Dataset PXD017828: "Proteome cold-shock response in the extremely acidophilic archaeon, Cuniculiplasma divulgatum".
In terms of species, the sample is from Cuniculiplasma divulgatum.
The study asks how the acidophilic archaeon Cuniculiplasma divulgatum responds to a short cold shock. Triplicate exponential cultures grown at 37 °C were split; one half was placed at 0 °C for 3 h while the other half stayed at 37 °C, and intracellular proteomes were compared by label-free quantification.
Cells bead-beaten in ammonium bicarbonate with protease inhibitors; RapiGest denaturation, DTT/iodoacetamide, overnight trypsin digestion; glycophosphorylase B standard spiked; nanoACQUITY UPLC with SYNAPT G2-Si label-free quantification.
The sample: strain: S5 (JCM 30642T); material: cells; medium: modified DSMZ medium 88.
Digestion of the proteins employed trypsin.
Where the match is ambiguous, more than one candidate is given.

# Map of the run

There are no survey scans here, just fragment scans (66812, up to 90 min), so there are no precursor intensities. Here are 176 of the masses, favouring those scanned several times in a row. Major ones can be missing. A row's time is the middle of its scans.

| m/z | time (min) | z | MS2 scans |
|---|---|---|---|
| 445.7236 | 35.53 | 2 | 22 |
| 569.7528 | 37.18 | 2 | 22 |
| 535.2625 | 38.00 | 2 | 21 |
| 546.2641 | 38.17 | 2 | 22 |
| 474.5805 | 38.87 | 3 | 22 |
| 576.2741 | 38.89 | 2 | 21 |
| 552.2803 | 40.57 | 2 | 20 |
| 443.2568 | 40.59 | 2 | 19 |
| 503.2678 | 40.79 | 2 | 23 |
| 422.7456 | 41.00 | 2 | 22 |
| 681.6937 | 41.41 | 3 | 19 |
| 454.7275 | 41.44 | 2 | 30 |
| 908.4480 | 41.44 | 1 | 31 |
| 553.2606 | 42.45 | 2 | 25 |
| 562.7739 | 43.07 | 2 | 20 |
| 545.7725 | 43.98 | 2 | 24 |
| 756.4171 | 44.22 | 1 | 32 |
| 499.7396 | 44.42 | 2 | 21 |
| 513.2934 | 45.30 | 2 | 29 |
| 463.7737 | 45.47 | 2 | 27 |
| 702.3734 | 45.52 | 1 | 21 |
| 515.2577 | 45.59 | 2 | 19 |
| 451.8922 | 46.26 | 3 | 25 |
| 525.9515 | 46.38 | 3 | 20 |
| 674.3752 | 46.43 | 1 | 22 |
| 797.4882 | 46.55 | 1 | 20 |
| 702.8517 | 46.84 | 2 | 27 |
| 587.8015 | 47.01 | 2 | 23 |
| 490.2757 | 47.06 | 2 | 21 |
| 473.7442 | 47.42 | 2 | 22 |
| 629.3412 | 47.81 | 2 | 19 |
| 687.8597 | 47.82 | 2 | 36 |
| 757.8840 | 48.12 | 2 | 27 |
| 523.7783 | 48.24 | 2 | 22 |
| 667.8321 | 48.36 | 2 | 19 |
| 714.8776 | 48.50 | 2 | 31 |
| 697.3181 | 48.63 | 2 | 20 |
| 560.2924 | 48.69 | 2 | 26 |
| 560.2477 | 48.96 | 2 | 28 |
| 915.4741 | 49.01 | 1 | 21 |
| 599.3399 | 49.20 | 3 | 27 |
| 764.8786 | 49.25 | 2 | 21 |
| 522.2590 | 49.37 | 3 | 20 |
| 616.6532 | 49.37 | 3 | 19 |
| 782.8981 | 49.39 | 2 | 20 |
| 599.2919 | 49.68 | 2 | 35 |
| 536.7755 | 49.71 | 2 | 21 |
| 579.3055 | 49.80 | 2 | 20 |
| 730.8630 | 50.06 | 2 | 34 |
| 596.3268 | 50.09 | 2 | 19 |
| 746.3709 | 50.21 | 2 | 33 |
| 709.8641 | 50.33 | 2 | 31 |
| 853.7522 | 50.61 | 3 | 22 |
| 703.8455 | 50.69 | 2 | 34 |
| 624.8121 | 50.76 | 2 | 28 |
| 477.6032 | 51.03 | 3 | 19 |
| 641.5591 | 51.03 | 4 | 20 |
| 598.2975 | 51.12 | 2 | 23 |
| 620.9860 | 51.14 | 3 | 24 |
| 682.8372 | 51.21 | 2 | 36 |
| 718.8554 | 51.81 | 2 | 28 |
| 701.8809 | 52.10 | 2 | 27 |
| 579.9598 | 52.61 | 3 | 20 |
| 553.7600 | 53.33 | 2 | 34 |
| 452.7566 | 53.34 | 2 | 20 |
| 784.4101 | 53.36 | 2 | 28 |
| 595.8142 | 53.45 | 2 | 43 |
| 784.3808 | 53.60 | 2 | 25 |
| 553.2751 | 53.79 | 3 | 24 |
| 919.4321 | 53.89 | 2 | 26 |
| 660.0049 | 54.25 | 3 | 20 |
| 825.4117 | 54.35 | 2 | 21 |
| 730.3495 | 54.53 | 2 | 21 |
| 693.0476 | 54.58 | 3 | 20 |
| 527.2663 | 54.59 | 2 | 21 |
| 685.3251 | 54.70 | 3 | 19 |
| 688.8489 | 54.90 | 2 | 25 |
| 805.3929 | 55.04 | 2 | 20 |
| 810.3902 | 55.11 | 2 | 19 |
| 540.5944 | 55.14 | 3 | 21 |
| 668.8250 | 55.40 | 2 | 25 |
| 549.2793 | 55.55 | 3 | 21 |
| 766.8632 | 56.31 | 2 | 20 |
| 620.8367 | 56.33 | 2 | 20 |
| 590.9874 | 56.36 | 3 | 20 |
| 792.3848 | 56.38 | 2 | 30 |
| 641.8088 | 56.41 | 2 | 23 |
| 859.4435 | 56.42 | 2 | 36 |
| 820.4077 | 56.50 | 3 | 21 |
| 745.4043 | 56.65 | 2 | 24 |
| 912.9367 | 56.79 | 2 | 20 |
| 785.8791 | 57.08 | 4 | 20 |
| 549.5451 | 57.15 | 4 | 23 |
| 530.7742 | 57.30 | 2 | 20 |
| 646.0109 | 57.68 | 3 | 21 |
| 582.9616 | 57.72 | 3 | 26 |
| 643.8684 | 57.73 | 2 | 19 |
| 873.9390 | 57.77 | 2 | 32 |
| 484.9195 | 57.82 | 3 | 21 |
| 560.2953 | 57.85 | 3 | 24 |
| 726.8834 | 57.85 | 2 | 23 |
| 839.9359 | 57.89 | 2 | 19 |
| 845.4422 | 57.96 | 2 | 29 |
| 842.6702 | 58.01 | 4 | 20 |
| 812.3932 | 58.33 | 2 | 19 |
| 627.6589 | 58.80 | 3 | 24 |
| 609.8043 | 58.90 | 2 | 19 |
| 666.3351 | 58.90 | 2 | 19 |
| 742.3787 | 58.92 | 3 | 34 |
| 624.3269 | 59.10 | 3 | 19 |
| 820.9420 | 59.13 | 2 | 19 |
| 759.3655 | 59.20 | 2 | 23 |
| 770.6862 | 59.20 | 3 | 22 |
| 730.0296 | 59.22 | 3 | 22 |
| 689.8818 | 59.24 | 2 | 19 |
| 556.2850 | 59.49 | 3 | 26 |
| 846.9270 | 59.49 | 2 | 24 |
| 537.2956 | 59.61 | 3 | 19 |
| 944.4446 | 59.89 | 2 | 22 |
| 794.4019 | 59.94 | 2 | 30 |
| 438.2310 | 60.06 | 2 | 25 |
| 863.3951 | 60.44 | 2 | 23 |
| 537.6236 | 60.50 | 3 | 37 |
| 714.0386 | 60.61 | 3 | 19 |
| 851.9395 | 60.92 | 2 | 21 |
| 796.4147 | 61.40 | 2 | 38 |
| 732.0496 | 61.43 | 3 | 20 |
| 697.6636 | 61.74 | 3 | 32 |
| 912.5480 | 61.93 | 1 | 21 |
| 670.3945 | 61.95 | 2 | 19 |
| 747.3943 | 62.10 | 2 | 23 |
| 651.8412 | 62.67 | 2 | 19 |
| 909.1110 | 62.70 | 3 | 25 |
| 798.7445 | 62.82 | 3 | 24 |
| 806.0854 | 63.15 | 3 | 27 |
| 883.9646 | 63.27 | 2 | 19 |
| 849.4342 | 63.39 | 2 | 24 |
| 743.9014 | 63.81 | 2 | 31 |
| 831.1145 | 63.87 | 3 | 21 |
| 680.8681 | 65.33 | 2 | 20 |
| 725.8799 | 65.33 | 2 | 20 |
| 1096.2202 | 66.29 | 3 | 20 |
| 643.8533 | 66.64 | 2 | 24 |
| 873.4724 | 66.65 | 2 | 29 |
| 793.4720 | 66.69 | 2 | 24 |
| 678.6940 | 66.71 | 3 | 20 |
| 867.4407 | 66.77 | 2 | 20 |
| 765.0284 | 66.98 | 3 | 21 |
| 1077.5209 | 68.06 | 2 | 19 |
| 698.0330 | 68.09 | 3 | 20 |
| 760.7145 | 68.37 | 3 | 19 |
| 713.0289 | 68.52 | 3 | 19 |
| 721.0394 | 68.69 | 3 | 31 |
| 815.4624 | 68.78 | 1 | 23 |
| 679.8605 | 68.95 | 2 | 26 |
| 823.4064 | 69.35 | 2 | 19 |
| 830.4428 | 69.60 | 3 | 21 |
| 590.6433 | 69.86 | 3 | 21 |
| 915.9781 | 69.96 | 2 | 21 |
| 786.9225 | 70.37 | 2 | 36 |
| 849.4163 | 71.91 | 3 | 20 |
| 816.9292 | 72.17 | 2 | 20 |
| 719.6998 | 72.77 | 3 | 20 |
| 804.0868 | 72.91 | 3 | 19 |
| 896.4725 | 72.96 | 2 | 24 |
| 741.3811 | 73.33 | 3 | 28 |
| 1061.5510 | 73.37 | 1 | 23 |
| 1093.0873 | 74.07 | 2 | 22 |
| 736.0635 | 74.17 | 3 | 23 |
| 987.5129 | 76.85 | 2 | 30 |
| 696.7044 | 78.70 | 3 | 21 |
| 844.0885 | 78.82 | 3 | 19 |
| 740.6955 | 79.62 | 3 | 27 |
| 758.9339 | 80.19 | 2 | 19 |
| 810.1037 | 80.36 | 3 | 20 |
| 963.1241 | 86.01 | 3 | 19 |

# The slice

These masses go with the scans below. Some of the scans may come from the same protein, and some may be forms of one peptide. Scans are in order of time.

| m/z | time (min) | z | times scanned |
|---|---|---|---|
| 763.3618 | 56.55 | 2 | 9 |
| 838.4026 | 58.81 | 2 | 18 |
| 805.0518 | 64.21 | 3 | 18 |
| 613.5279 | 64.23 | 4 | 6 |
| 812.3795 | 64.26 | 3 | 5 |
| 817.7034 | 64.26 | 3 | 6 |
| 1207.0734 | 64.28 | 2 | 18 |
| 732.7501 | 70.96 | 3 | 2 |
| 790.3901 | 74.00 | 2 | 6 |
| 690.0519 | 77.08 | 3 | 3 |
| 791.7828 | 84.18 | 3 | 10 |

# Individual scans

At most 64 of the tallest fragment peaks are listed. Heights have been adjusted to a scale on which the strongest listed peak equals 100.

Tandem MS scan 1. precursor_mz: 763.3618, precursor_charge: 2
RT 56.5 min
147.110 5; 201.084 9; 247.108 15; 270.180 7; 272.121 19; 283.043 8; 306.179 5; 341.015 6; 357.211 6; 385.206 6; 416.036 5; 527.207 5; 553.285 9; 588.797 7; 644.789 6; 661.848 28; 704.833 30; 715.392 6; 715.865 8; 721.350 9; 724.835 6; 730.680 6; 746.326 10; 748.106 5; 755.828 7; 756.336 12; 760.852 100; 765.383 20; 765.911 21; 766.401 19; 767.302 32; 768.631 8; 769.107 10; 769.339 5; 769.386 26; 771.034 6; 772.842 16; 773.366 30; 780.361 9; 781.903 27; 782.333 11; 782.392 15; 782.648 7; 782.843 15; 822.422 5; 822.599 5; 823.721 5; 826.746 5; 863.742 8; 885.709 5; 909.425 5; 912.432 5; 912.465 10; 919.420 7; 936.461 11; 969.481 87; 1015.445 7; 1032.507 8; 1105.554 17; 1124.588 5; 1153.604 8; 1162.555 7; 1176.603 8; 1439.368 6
Top candidate: unassigned

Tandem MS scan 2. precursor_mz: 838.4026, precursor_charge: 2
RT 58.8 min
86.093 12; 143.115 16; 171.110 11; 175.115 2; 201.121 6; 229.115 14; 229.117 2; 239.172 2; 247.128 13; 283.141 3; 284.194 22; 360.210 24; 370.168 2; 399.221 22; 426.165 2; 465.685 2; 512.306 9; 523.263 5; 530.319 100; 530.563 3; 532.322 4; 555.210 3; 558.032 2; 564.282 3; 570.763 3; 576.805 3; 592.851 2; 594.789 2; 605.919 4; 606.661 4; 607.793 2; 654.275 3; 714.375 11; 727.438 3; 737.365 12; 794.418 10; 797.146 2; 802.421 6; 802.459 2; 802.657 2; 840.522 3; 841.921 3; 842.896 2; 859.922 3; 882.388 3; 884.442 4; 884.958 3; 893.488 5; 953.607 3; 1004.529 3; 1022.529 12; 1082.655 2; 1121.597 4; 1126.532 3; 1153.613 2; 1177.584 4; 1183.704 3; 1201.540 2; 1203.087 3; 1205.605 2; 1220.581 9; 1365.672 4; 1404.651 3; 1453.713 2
Top candidate: YFDEVEVGTIYANR
P(correct): 90%
Also possible: none close
From: L-glutamate gamma-semialdehyde dehydrogenase (CPM_1334, A0A1N5VFG4)
Peak labels: 1022.53 [y9] | 794.42 [y7] | 523.26 [y4] | 893.49 [y8] | 1365.67 [y12] | 1121.60 [y10] | 654.28 [b5] | 882.39 [b7] | 555.21 [b4] | 283.14 [a2] | 426.17 [b3]

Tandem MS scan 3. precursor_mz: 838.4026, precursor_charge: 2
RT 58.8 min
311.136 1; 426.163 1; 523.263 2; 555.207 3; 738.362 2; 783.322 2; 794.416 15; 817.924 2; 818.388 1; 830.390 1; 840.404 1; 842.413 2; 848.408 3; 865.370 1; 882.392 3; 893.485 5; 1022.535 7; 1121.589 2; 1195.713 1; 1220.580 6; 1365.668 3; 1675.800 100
The same precursor as scan 2 and at about the same time. Recurring here: scan 2's b4, b7, y4, y7, y8, y9, y10 and y12.
Top candidate: YFDEVEVGTIYANR
P(correct): 99%
Also possible: none close
From: L-glutamate gamma-semialdehyde dehydrogenase (CPM_1334, A0A1N5VFG4)
Peak labels: 1675.80 [precursor] | 794.42 [y7] | 1022.54 [y9] | 893.49 [y8] | 1365.67 [y12] | 555.21 [b4] | 882.39 [b7] | 783.32 [b6] | 523.26 [y4] | 1121.59 [y10] | 426.16 [b3] | 311.14 [b2]

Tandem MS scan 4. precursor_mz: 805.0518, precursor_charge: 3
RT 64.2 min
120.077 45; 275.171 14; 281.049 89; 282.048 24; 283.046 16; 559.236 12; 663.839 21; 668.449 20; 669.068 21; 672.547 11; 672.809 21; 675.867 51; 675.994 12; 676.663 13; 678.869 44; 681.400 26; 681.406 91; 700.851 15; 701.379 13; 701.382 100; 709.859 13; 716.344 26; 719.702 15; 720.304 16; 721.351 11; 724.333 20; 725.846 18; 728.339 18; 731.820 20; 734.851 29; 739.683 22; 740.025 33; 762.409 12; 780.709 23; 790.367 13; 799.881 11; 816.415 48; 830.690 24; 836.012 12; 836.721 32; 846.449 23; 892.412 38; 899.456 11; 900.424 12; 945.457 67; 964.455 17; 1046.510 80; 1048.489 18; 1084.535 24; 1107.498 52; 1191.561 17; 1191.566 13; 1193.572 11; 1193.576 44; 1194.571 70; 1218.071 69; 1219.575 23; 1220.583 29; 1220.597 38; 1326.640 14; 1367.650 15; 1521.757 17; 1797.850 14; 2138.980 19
Top candidate: INESDYGLTGGIFTEDPSEIQK
P(correct): 90%
Also possible: none close
From: L-glutamate gamma-semialdehyde dehydrogenase (CPM_1334, A0A1N5VFG4)
Peak labels: 701.38 [y6] | 1046.51 [y9] | 945.46 [y8] | 1107.50 [b11] | 816.42 [y7] | 892.41 [b8] | 1220.58 [b12] | 2138.98 [b20] | 1521.76 [y14] | 1367.65 [b13] | 275.17 [y2] | 559.24 [b5] | 1193.57 [y10]

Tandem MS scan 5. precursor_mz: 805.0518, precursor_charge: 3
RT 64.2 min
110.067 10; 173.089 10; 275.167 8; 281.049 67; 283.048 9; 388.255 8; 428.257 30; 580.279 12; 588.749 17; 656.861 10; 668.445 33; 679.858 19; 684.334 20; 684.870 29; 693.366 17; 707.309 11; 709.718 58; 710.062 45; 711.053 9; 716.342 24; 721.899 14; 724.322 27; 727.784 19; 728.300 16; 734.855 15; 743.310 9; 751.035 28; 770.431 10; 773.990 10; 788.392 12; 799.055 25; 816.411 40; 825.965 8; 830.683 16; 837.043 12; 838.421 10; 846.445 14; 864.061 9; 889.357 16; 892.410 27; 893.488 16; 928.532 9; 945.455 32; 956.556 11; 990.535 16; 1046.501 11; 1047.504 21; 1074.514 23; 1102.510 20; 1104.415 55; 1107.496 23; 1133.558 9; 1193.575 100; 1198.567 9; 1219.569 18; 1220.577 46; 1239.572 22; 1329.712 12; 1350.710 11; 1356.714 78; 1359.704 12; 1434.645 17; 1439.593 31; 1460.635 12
The same precursor as scan 4 and at about the same time. Recurring here: scan 4's b8, b11, b12, y2, y7, y8, y9 and y10.
Top candidate: INESDYGLTGGIFTEDPSEIQK
P(correct): 90%
Also possible: none close
From: L-glutamate gamma-semialdehyde dehydrogenase (CPM_1334, A0A1N5VFG4)
Peak labels: 1193.58 [y10] | 1220.58 [b12] | 816.41 [y7] | 945.46 [y8] | 892.41 [b8] | 799.06 [precursor-H2O(3+)] | 1107.50 [b11] | 1046.50 [y9] | 388.26 [y3] | 275.17 [y2]

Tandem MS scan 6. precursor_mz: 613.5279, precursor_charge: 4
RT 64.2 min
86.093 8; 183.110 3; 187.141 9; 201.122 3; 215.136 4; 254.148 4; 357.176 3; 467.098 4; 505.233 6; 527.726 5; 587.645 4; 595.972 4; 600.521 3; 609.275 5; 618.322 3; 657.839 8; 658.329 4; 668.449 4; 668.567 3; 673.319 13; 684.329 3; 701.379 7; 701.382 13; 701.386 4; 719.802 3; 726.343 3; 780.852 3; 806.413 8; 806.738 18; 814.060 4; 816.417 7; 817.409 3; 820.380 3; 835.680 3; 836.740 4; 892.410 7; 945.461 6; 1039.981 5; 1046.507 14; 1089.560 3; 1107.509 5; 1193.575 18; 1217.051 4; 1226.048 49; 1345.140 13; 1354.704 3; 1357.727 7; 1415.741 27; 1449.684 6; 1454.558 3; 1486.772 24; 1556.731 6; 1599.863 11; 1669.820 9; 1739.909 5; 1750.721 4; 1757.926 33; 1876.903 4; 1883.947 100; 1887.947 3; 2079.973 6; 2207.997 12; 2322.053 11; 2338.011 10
Top candidate: unknown

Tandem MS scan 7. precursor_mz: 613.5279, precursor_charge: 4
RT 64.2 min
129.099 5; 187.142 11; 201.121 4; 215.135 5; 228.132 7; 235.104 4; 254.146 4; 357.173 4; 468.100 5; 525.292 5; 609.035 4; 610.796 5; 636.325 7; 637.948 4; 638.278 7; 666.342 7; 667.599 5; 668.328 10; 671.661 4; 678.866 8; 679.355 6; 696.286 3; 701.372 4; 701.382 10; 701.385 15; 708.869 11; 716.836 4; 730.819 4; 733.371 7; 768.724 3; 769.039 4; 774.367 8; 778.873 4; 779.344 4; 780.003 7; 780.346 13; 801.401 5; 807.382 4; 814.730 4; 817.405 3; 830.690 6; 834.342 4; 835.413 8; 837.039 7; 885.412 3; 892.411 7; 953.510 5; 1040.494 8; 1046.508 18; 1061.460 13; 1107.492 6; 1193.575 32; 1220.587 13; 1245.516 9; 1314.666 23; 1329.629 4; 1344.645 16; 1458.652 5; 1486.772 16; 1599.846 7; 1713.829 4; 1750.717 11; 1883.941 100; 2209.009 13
Top candidate: INESDYGLTGGIFTEDPSEIQK with a potassium ion in place of a proton (+37.956 Da) (unlocalised)
P(correct): 40%
Also possible: another sequence or form - 60%
From: L-glutamate gamma-semialdehyde dehydrogenase (CPM_1334, A0A1N5VFG4), if the peptide is right
Peak labels: 780.35 [y14(2+)] | 1220.59 [b12] | 1750.72 [b16] | 701.38 [y6] | 228.13 [b2] | 892.41 [b8] | 1107.49 [b11] | 1458.65 [y13] | 609.04 [precursor-H2O(4+)] | 357.17 [b3]

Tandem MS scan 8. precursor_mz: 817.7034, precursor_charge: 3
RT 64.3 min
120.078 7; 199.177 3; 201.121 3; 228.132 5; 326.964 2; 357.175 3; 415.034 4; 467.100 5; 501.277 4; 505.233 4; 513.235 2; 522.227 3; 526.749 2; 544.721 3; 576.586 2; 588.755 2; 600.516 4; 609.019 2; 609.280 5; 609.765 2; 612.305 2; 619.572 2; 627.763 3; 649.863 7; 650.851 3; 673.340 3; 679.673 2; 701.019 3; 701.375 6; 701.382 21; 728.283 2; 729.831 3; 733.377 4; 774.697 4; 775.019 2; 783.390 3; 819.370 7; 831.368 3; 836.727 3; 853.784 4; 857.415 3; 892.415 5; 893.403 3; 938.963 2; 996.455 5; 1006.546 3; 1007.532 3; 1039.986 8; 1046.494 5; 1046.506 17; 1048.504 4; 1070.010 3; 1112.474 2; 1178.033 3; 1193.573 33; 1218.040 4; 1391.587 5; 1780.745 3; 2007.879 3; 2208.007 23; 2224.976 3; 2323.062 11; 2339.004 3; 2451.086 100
Top candidate: unassigned

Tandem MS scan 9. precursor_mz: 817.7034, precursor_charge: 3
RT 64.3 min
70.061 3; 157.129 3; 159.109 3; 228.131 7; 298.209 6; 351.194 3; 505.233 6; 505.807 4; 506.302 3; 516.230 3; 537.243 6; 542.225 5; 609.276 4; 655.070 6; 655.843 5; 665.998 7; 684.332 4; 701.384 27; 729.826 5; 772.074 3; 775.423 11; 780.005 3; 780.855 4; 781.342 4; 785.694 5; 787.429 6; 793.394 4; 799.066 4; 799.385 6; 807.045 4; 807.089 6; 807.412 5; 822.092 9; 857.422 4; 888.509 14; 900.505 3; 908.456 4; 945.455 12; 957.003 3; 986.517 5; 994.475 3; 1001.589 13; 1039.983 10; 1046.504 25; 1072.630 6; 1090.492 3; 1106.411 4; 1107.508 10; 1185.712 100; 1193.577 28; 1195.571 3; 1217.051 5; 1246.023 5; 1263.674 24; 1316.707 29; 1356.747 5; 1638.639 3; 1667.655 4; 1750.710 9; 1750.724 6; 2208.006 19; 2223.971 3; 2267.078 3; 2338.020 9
Top candidate: no reliable match

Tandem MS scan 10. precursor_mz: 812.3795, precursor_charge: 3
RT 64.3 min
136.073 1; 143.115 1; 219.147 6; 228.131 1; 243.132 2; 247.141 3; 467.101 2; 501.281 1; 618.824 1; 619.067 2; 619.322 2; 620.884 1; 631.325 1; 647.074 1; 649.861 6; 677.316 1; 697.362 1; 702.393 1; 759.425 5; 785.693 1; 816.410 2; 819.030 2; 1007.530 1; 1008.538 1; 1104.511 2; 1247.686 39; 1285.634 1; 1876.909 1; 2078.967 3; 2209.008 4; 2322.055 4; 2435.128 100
Top candidate: INESDYGLTGGIFTEDPSEIQK with a sodium ion in place of a proton (+21.982 Da) (unlocalised)
P(correct): 40%
Also possible: another sequence or form - 60%
From: L-glutamate gamma-semialdehyde dehydrogenase (CPM_1334, A0A1N5VFG4), if the peptide is right
Peak labels: 2435.13 [precursor] | 2322.06 [y21] | 2078.97 [y19] | 816.41 [y7] | 1104.51 [y20(2+)] | 1876.91 [y17]

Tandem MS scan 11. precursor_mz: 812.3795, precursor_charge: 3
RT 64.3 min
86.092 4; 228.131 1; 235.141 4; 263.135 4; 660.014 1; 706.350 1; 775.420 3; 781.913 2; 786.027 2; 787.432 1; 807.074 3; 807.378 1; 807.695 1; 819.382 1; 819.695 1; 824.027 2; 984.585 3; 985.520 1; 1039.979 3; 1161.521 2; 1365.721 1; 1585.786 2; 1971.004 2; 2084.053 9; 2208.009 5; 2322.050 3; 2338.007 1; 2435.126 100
Top candidate: unassigned

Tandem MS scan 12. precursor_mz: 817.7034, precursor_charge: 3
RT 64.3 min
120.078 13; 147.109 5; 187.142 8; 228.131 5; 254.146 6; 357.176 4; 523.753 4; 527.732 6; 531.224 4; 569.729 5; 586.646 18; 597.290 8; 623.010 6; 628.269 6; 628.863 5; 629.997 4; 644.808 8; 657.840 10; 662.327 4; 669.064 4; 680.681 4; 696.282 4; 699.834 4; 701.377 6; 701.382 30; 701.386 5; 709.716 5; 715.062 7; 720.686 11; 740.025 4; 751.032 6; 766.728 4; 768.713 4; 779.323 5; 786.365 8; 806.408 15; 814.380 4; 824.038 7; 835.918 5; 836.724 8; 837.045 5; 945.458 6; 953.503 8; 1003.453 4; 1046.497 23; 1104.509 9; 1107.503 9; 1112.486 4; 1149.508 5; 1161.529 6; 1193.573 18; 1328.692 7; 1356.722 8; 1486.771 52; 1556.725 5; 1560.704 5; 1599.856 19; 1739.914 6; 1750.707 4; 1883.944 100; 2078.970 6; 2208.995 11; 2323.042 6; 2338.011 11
Top candidate: no peptide assigned

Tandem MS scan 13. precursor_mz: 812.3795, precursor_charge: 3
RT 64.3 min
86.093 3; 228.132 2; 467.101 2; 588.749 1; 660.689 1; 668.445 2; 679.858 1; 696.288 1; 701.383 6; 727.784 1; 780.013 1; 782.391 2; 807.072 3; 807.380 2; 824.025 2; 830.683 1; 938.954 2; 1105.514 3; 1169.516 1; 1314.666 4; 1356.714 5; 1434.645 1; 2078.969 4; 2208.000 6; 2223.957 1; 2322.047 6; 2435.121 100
Top candidate: INESDYGLTGGIFTEDPSEIQK, carrying a sodium ion in place of a proton (+21.982 Da) at an undetermined site
P(correct): 40%
Also possible: another sequence or form - 60%
From: L-glutamate gamma-semialdehyde dehydrogenase (CPM_1334, A0A1N5VFG4), if the peptide is right
Peak labels: 2435.12 [precursor] | 701.38 [y6] | 2208.00 [y20] | 2322.05 [y21] | 2078.97 [y19] | 228.13 [b2]

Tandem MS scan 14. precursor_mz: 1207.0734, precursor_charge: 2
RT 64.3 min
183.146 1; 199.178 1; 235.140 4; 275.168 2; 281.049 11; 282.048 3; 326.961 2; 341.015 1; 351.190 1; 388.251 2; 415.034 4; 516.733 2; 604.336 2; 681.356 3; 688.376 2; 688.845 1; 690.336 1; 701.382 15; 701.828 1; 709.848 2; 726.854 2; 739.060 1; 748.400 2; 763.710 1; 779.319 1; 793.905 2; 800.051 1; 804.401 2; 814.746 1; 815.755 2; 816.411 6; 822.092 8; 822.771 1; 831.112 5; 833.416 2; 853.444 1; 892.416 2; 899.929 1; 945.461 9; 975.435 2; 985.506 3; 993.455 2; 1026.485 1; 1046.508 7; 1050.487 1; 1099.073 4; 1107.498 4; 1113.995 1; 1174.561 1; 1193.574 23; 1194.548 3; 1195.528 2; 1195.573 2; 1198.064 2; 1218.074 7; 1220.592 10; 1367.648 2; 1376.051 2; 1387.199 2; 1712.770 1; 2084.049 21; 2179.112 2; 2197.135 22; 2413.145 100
Same neutral mass as scan 4, in a different charge state and at about the same time. The peaks in common include scan 4's b12, b13, y2, y6, y7, y8, y9 and y10.
Top candidate: INESDYGLTGGIFTEDPSEIQK
P(correct): 99%
Also possible: none close
From: L-glutamate gamma-semialdehyde dehydrogenase (CPM_1334, A0A1N5VFG4)
Peak labels: 2413.15 [precursor] | 1193.57 [y10] | 701.38 [y6] | 1220.59 [b12] | 945.46 [y8] | 1046.51 [y9] | 816.41 [y7] | 1107.50 [b11] | 892.42 [b8] | 1198.06 [precursor-H2O(2+)] | 993.46 [b9] | 275.17 [y2] | 1367.65 [b13] | 975.44 [b9-H2O] | 604.34 [y5] | 388.25 [y3] | 1712.77 [b16] | 1050.49 [b10] | 779.32 [b7]

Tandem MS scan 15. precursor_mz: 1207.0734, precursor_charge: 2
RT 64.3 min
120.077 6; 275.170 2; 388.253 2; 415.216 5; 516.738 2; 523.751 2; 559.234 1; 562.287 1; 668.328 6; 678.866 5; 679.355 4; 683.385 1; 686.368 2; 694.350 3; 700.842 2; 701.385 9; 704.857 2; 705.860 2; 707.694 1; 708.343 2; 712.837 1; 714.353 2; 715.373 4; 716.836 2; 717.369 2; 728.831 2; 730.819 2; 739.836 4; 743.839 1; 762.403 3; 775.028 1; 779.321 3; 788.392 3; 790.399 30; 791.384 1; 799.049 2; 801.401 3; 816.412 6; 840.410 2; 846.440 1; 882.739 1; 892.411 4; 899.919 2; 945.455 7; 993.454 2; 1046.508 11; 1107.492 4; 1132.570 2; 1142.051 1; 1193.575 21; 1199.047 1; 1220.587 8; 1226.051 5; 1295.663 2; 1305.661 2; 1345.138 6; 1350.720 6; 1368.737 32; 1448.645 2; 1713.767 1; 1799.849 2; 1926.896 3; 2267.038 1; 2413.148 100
The same precursor as scan 14 and at about the same time. Shared peaks include scan 14's b12, y2, y3, y6, y7, y8, y9 and y10.
Top candidate: INESDYGLTGGIFTEDPSEIQK
P(correct): 99%
Also possible: none close
From: L-glutamate gamma-semialdehyde dehydrogenase (CPM_1334, A0A1N5VFG4)
Peak labels: 2413.15 [precursor] | 1193.58 [y10] | 1046.51 [y9] | 701.39 [y6] | 1220.59 [b12] | 945.46 [y8] | 816.41 [y7] | 892.41 [b8] | 1107.49 [b11] | 779.32 [b7] | 275.17 [y2] | 993.45 [b9] | 388.25 [y3] | 846.44 [y16(2+)] | 2267.04 [b21] | 683.39 [y6-H2O] | 559.23 [b5]

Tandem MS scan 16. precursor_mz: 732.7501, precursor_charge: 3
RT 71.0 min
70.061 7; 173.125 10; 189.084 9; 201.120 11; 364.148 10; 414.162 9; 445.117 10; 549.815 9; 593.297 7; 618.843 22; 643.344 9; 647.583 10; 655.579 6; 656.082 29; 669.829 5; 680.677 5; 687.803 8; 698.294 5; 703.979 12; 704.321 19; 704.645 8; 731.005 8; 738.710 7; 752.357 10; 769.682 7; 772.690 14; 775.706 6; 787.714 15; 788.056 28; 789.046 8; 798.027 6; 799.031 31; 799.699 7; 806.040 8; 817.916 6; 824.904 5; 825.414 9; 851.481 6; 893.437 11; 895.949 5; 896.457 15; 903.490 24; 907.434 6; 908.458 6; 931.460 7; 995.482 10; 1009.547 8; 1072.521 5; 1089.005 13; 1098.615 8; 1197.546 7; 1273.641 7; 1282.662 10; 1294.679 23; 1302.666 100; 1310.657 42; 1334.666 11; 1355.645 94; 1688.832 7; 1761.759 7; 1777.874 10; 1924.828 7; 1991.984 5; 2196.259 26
Top candidate: KELDLISIVSPNATINVIEK
P(correct): 60%
Also possible: another sequence or form - 40%
From: Aspartate carbamoyltransferase regulatory chain (pyrI, A0A1R4A7I7), if the peptide is right
Peak labels: 2196.26 [precursor] | 549.82 [b10(2+)] | 1098.62 [y10]

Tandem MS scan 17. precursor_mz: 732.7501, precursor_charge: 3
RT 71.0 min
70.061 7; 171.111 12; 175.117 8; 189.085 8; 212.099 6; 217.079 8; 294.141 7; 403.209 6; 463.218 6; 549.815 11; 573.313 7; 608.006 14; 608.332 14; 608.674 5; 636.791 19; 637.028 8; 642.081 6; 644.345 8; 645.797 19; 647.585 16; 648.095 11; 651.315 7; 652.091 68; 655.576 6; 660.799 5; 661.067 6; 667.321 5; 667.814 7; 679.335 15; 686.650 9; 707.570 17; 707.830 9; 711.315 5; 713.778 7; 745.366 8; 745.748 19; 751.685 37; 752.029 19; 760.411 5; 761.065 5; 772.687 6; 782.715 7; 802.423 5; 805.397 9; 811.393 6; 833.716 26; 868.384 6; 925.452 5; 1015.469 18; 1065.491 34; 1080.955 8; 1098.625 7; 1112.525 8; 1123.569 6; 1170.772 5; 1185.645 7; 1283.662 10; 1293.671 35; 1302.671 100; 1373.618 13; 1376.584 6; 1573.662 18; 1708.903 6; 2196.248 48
Top candidate: KELDLISIVSPNATINVIEK
P(correct): 60%
Also possible: another sequence or form - 40%
From: Aspartate carbamoyltransferase regulatory chain (pyrI, A0A1R4A7I7), if the peptide is right
Peak labels: 2196.25 [precursor] | 549.82 [b10(2+)] | 1098.63 [b10] | 1185.65 [y11]

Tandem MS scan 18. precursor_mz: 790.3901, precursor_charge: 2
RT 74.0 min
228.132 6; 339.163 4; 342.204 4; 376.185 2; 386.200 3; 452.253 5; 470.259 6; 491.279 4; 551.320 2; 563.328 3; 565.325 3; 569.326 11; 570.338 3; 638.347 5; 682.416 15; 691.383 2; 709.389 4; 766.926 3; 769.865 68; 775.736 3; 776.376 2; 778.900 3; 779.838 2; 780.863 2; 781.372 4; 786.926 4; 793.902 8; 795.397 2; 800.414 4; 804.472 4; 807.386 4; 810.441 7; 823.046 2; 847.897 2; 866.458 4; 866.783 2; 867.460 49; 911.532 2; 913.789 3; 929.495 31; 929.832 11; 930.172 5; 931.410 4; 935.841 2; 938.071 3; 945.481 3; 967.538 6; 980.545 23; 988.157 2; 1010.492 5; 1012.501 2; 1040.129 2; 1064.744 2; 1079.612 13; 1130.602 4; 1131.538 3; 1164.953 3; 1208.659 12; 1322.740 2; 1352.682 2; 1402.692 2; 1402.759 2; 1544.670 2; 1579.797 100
Top candidate: GTGSFYYLQQFLR
P(correct): 90%
Also possible: none close
From: L-glutamate gamma-semialdehyde dehydrogenase (CPM_1334, A0A1N5VFG4)
Peak labels: 1579.80 [precursor] | 967.54 [y7] | 1130.60 [y8] | 804.47 [y6] | 563.33 [y4] | 691.38 [y5]

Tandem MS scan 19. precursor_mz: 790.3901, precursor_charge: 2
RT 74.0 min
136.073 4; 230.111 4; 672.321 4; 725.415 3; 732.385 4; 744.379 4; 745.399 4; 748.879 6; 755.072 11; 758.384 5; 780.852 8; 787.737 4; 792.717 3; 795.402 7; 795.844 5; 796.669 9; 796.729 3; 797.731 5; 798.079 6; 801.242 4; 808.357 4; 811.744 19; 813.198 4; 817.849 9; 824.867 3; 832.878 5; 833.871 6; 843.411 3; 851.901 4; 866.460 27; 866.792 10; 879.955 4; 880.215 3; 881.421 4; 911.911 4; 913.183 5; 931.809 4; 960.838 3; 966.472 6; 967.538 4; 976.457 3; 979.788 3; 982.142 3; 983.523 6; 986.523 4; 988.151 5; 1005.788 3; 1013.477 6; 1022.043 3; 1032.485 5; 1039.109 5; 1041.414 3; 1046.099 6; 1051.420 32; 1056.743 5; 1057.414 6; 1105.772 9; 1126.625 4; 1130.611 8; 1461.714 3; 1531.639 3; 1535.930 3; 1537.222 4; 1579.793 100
Top candidate: GTGSFYYLQQFLR
P(correct): 60%
Also possible: another sequence or form - 40%
From: L-glutamate gamma-semialdehyde dehydrogenase (CPM_1334, A0A1N5VFG4), if the peptide is right
Peak labels: 1579.79 [precursor] | 1130.61 [y8] | 967.54 [y7]

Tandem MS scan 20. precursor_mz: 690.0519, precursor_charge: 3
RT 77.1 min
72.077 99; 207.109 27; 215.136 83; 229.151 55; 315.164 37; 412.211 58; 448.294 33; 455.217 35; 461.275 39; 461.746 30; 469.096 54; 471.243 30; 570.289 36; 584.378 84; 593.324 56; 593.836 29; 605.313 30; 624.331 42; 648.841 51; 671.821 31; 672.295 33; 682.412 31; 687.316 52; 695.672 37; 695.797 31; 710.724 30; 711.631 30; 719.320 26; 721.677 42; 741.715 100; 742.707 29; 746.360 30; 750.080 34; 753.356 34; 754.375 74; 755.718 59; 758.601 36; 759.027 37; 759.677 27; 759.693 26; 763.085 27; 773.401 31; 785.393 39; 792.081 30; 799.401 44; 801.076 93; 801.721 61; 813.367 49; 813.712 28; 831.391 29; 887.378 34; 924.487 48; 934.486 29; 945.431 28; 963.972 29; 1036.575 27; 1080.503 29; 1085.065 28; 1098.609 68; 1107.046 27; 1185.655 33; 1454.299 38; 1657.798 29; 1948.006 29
Top candidate: ELDLISIVSPNATINVIEK
P(correct): 60%
Also possible: another sequence or form - 40%
From: Aspartate carbamoyltransferase regulatory chain (pyrI, A0A1R4A7I7), if the peptide is right
Peak labels: 215.14 [a2] | 1098.61 [y10] | 593.32 [y11(2+)] | 1185.66 [y11] | 471.24 [b4]

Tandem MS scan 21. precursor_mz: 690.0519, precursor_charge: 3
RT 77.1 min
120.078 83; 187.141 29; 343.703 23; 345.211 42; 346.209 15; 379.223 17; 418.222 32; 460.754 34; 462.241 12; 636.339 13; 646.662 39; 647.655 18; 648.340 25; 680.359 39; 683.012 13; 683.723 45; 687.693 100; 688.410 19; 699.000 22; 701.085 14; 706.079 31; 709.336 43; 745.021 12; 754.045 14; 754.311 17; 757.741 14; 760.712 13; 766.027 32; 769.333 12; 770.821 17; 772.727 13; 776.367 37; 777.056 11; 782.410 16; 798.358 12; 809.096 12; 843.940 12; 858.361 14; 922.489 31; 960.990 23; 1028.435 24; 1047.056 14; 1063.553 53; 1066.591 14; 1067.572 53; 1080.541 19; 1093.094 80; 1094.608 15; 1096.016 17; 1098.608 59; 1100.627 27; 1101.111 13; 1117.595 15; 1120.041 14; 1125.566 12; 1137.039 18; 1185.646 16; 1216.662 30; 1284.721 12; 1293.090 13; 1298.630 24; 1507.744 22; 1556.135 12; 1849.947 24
Top candidate: ELDLISIVSPNATINVIEK
P(correct): 60%
Also possible: another sequence or form - 40%
From: Aspartate carbamoyltransferase regulatory chain (pyrI, A0A1R4A7I7), if the peptide is right
Peak labels: 1098.61 [y10] | 1185.65 [y11] | 1284.72 [y12]

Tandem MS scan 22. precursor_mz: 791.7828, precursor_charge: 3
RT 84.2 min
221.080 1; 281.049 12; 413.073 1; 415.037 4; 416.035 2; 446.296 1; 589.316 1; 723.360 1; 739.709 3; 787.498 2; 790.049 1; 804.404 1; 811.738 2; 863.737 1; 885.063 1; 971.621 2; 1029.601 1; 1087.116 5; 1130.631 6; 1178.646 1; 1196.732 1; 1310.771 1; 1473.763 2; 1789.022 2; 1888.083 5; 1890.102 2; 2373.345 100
Top candidate: ISDGIVIDHINPGAALEVLSVLK
P(correct): 99%
Also possible: none close
From: Aspartate carbamoyltransferase regulatory chain (pyrI, A0A1R4A7I7)
Peak labels: 2373.35 [precursor] | 1130.63 [y22(2+)] | 1087.12 [y21(2+)] | 1888.08 [y18] | 1789.02 [y17] | 971.62 [y9] | 1473.76 [b15] | 787.50 [y7] | 1029.60 [y20(2+)] | 589.32 [b11(2+)] | 446.30 [y4] | 1196.73 [y12] | 1310.77 [y13]

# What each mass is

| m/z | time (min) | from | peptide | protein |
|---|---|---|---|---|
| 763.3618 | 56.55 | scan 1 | unassigned | - |
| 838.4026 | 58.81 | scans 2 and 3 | YFDEVEVGTIYANR | L-glutamate gamma-semialdehyde dehydrogenase (A0A1N5VFG4) |
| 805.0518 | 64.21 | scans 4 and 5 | INESDYGLTGGIFTEDPSEIQK | L-glutamate gamma-semialdehyde dehydrogenase (A0A1N5VFG4) |
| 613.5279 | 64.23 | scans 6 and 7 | INESDYGLTGGIFTEDPSEIQK with a potassium ion in place of a proton (+37.956 Da); the site is not settled (only a guess) | L-glutamate gamma-semialdehyde dehydrogenase (A0A1N5VFG4), if the peptide is right |
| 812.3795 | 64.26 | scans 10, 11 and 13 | INESDYGLTGGIFTEDPSEIQK with a sodium ion in place of a proton (+21.982 Da); the site is not settled (only a guess) | L-glutamate gamma-semialdehyde dehydrogenase (A0A1N5VFG4), if the peptide is right |
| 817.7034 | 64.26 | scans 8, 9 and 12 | unassigned | - |
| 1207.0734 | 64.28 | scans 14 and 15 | INESDYGLTGGIFTEDPSEIQK | L-glutamate gamma-semialdehyde dehydrogenase (A0A1N5VFG4) |
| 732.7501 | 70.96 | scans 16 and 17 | KELDLISIVSPNATINVIEK (uncertain) | pyrI, if the peptide is right |
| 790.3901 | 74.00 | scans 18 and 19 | GTGSFYYLQQFLR | L-glutamate gamma-semialdehyde dehydrogenase (A0A1N5VFG4) |
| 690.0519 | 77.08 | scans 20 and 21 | ELDLISIVSPNATINVIEK (uncertain) | pyrI, if the peptide is right |
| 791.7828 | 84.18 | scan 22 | ISDGIVIDHINPGAALEVLSVLK | pyrI |

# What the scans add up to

- Scans 2, 3, 4, 5, 14, 15 and 18: 3 peptides of L-glutamate gamma-semialdehyde dehydrogenase (CPM_1334, A0A1N5VFG4). These scans cover residues 434-469 and 496-508 of its 516 residues. Scans 7, 10, 13 and 19 may belong here too.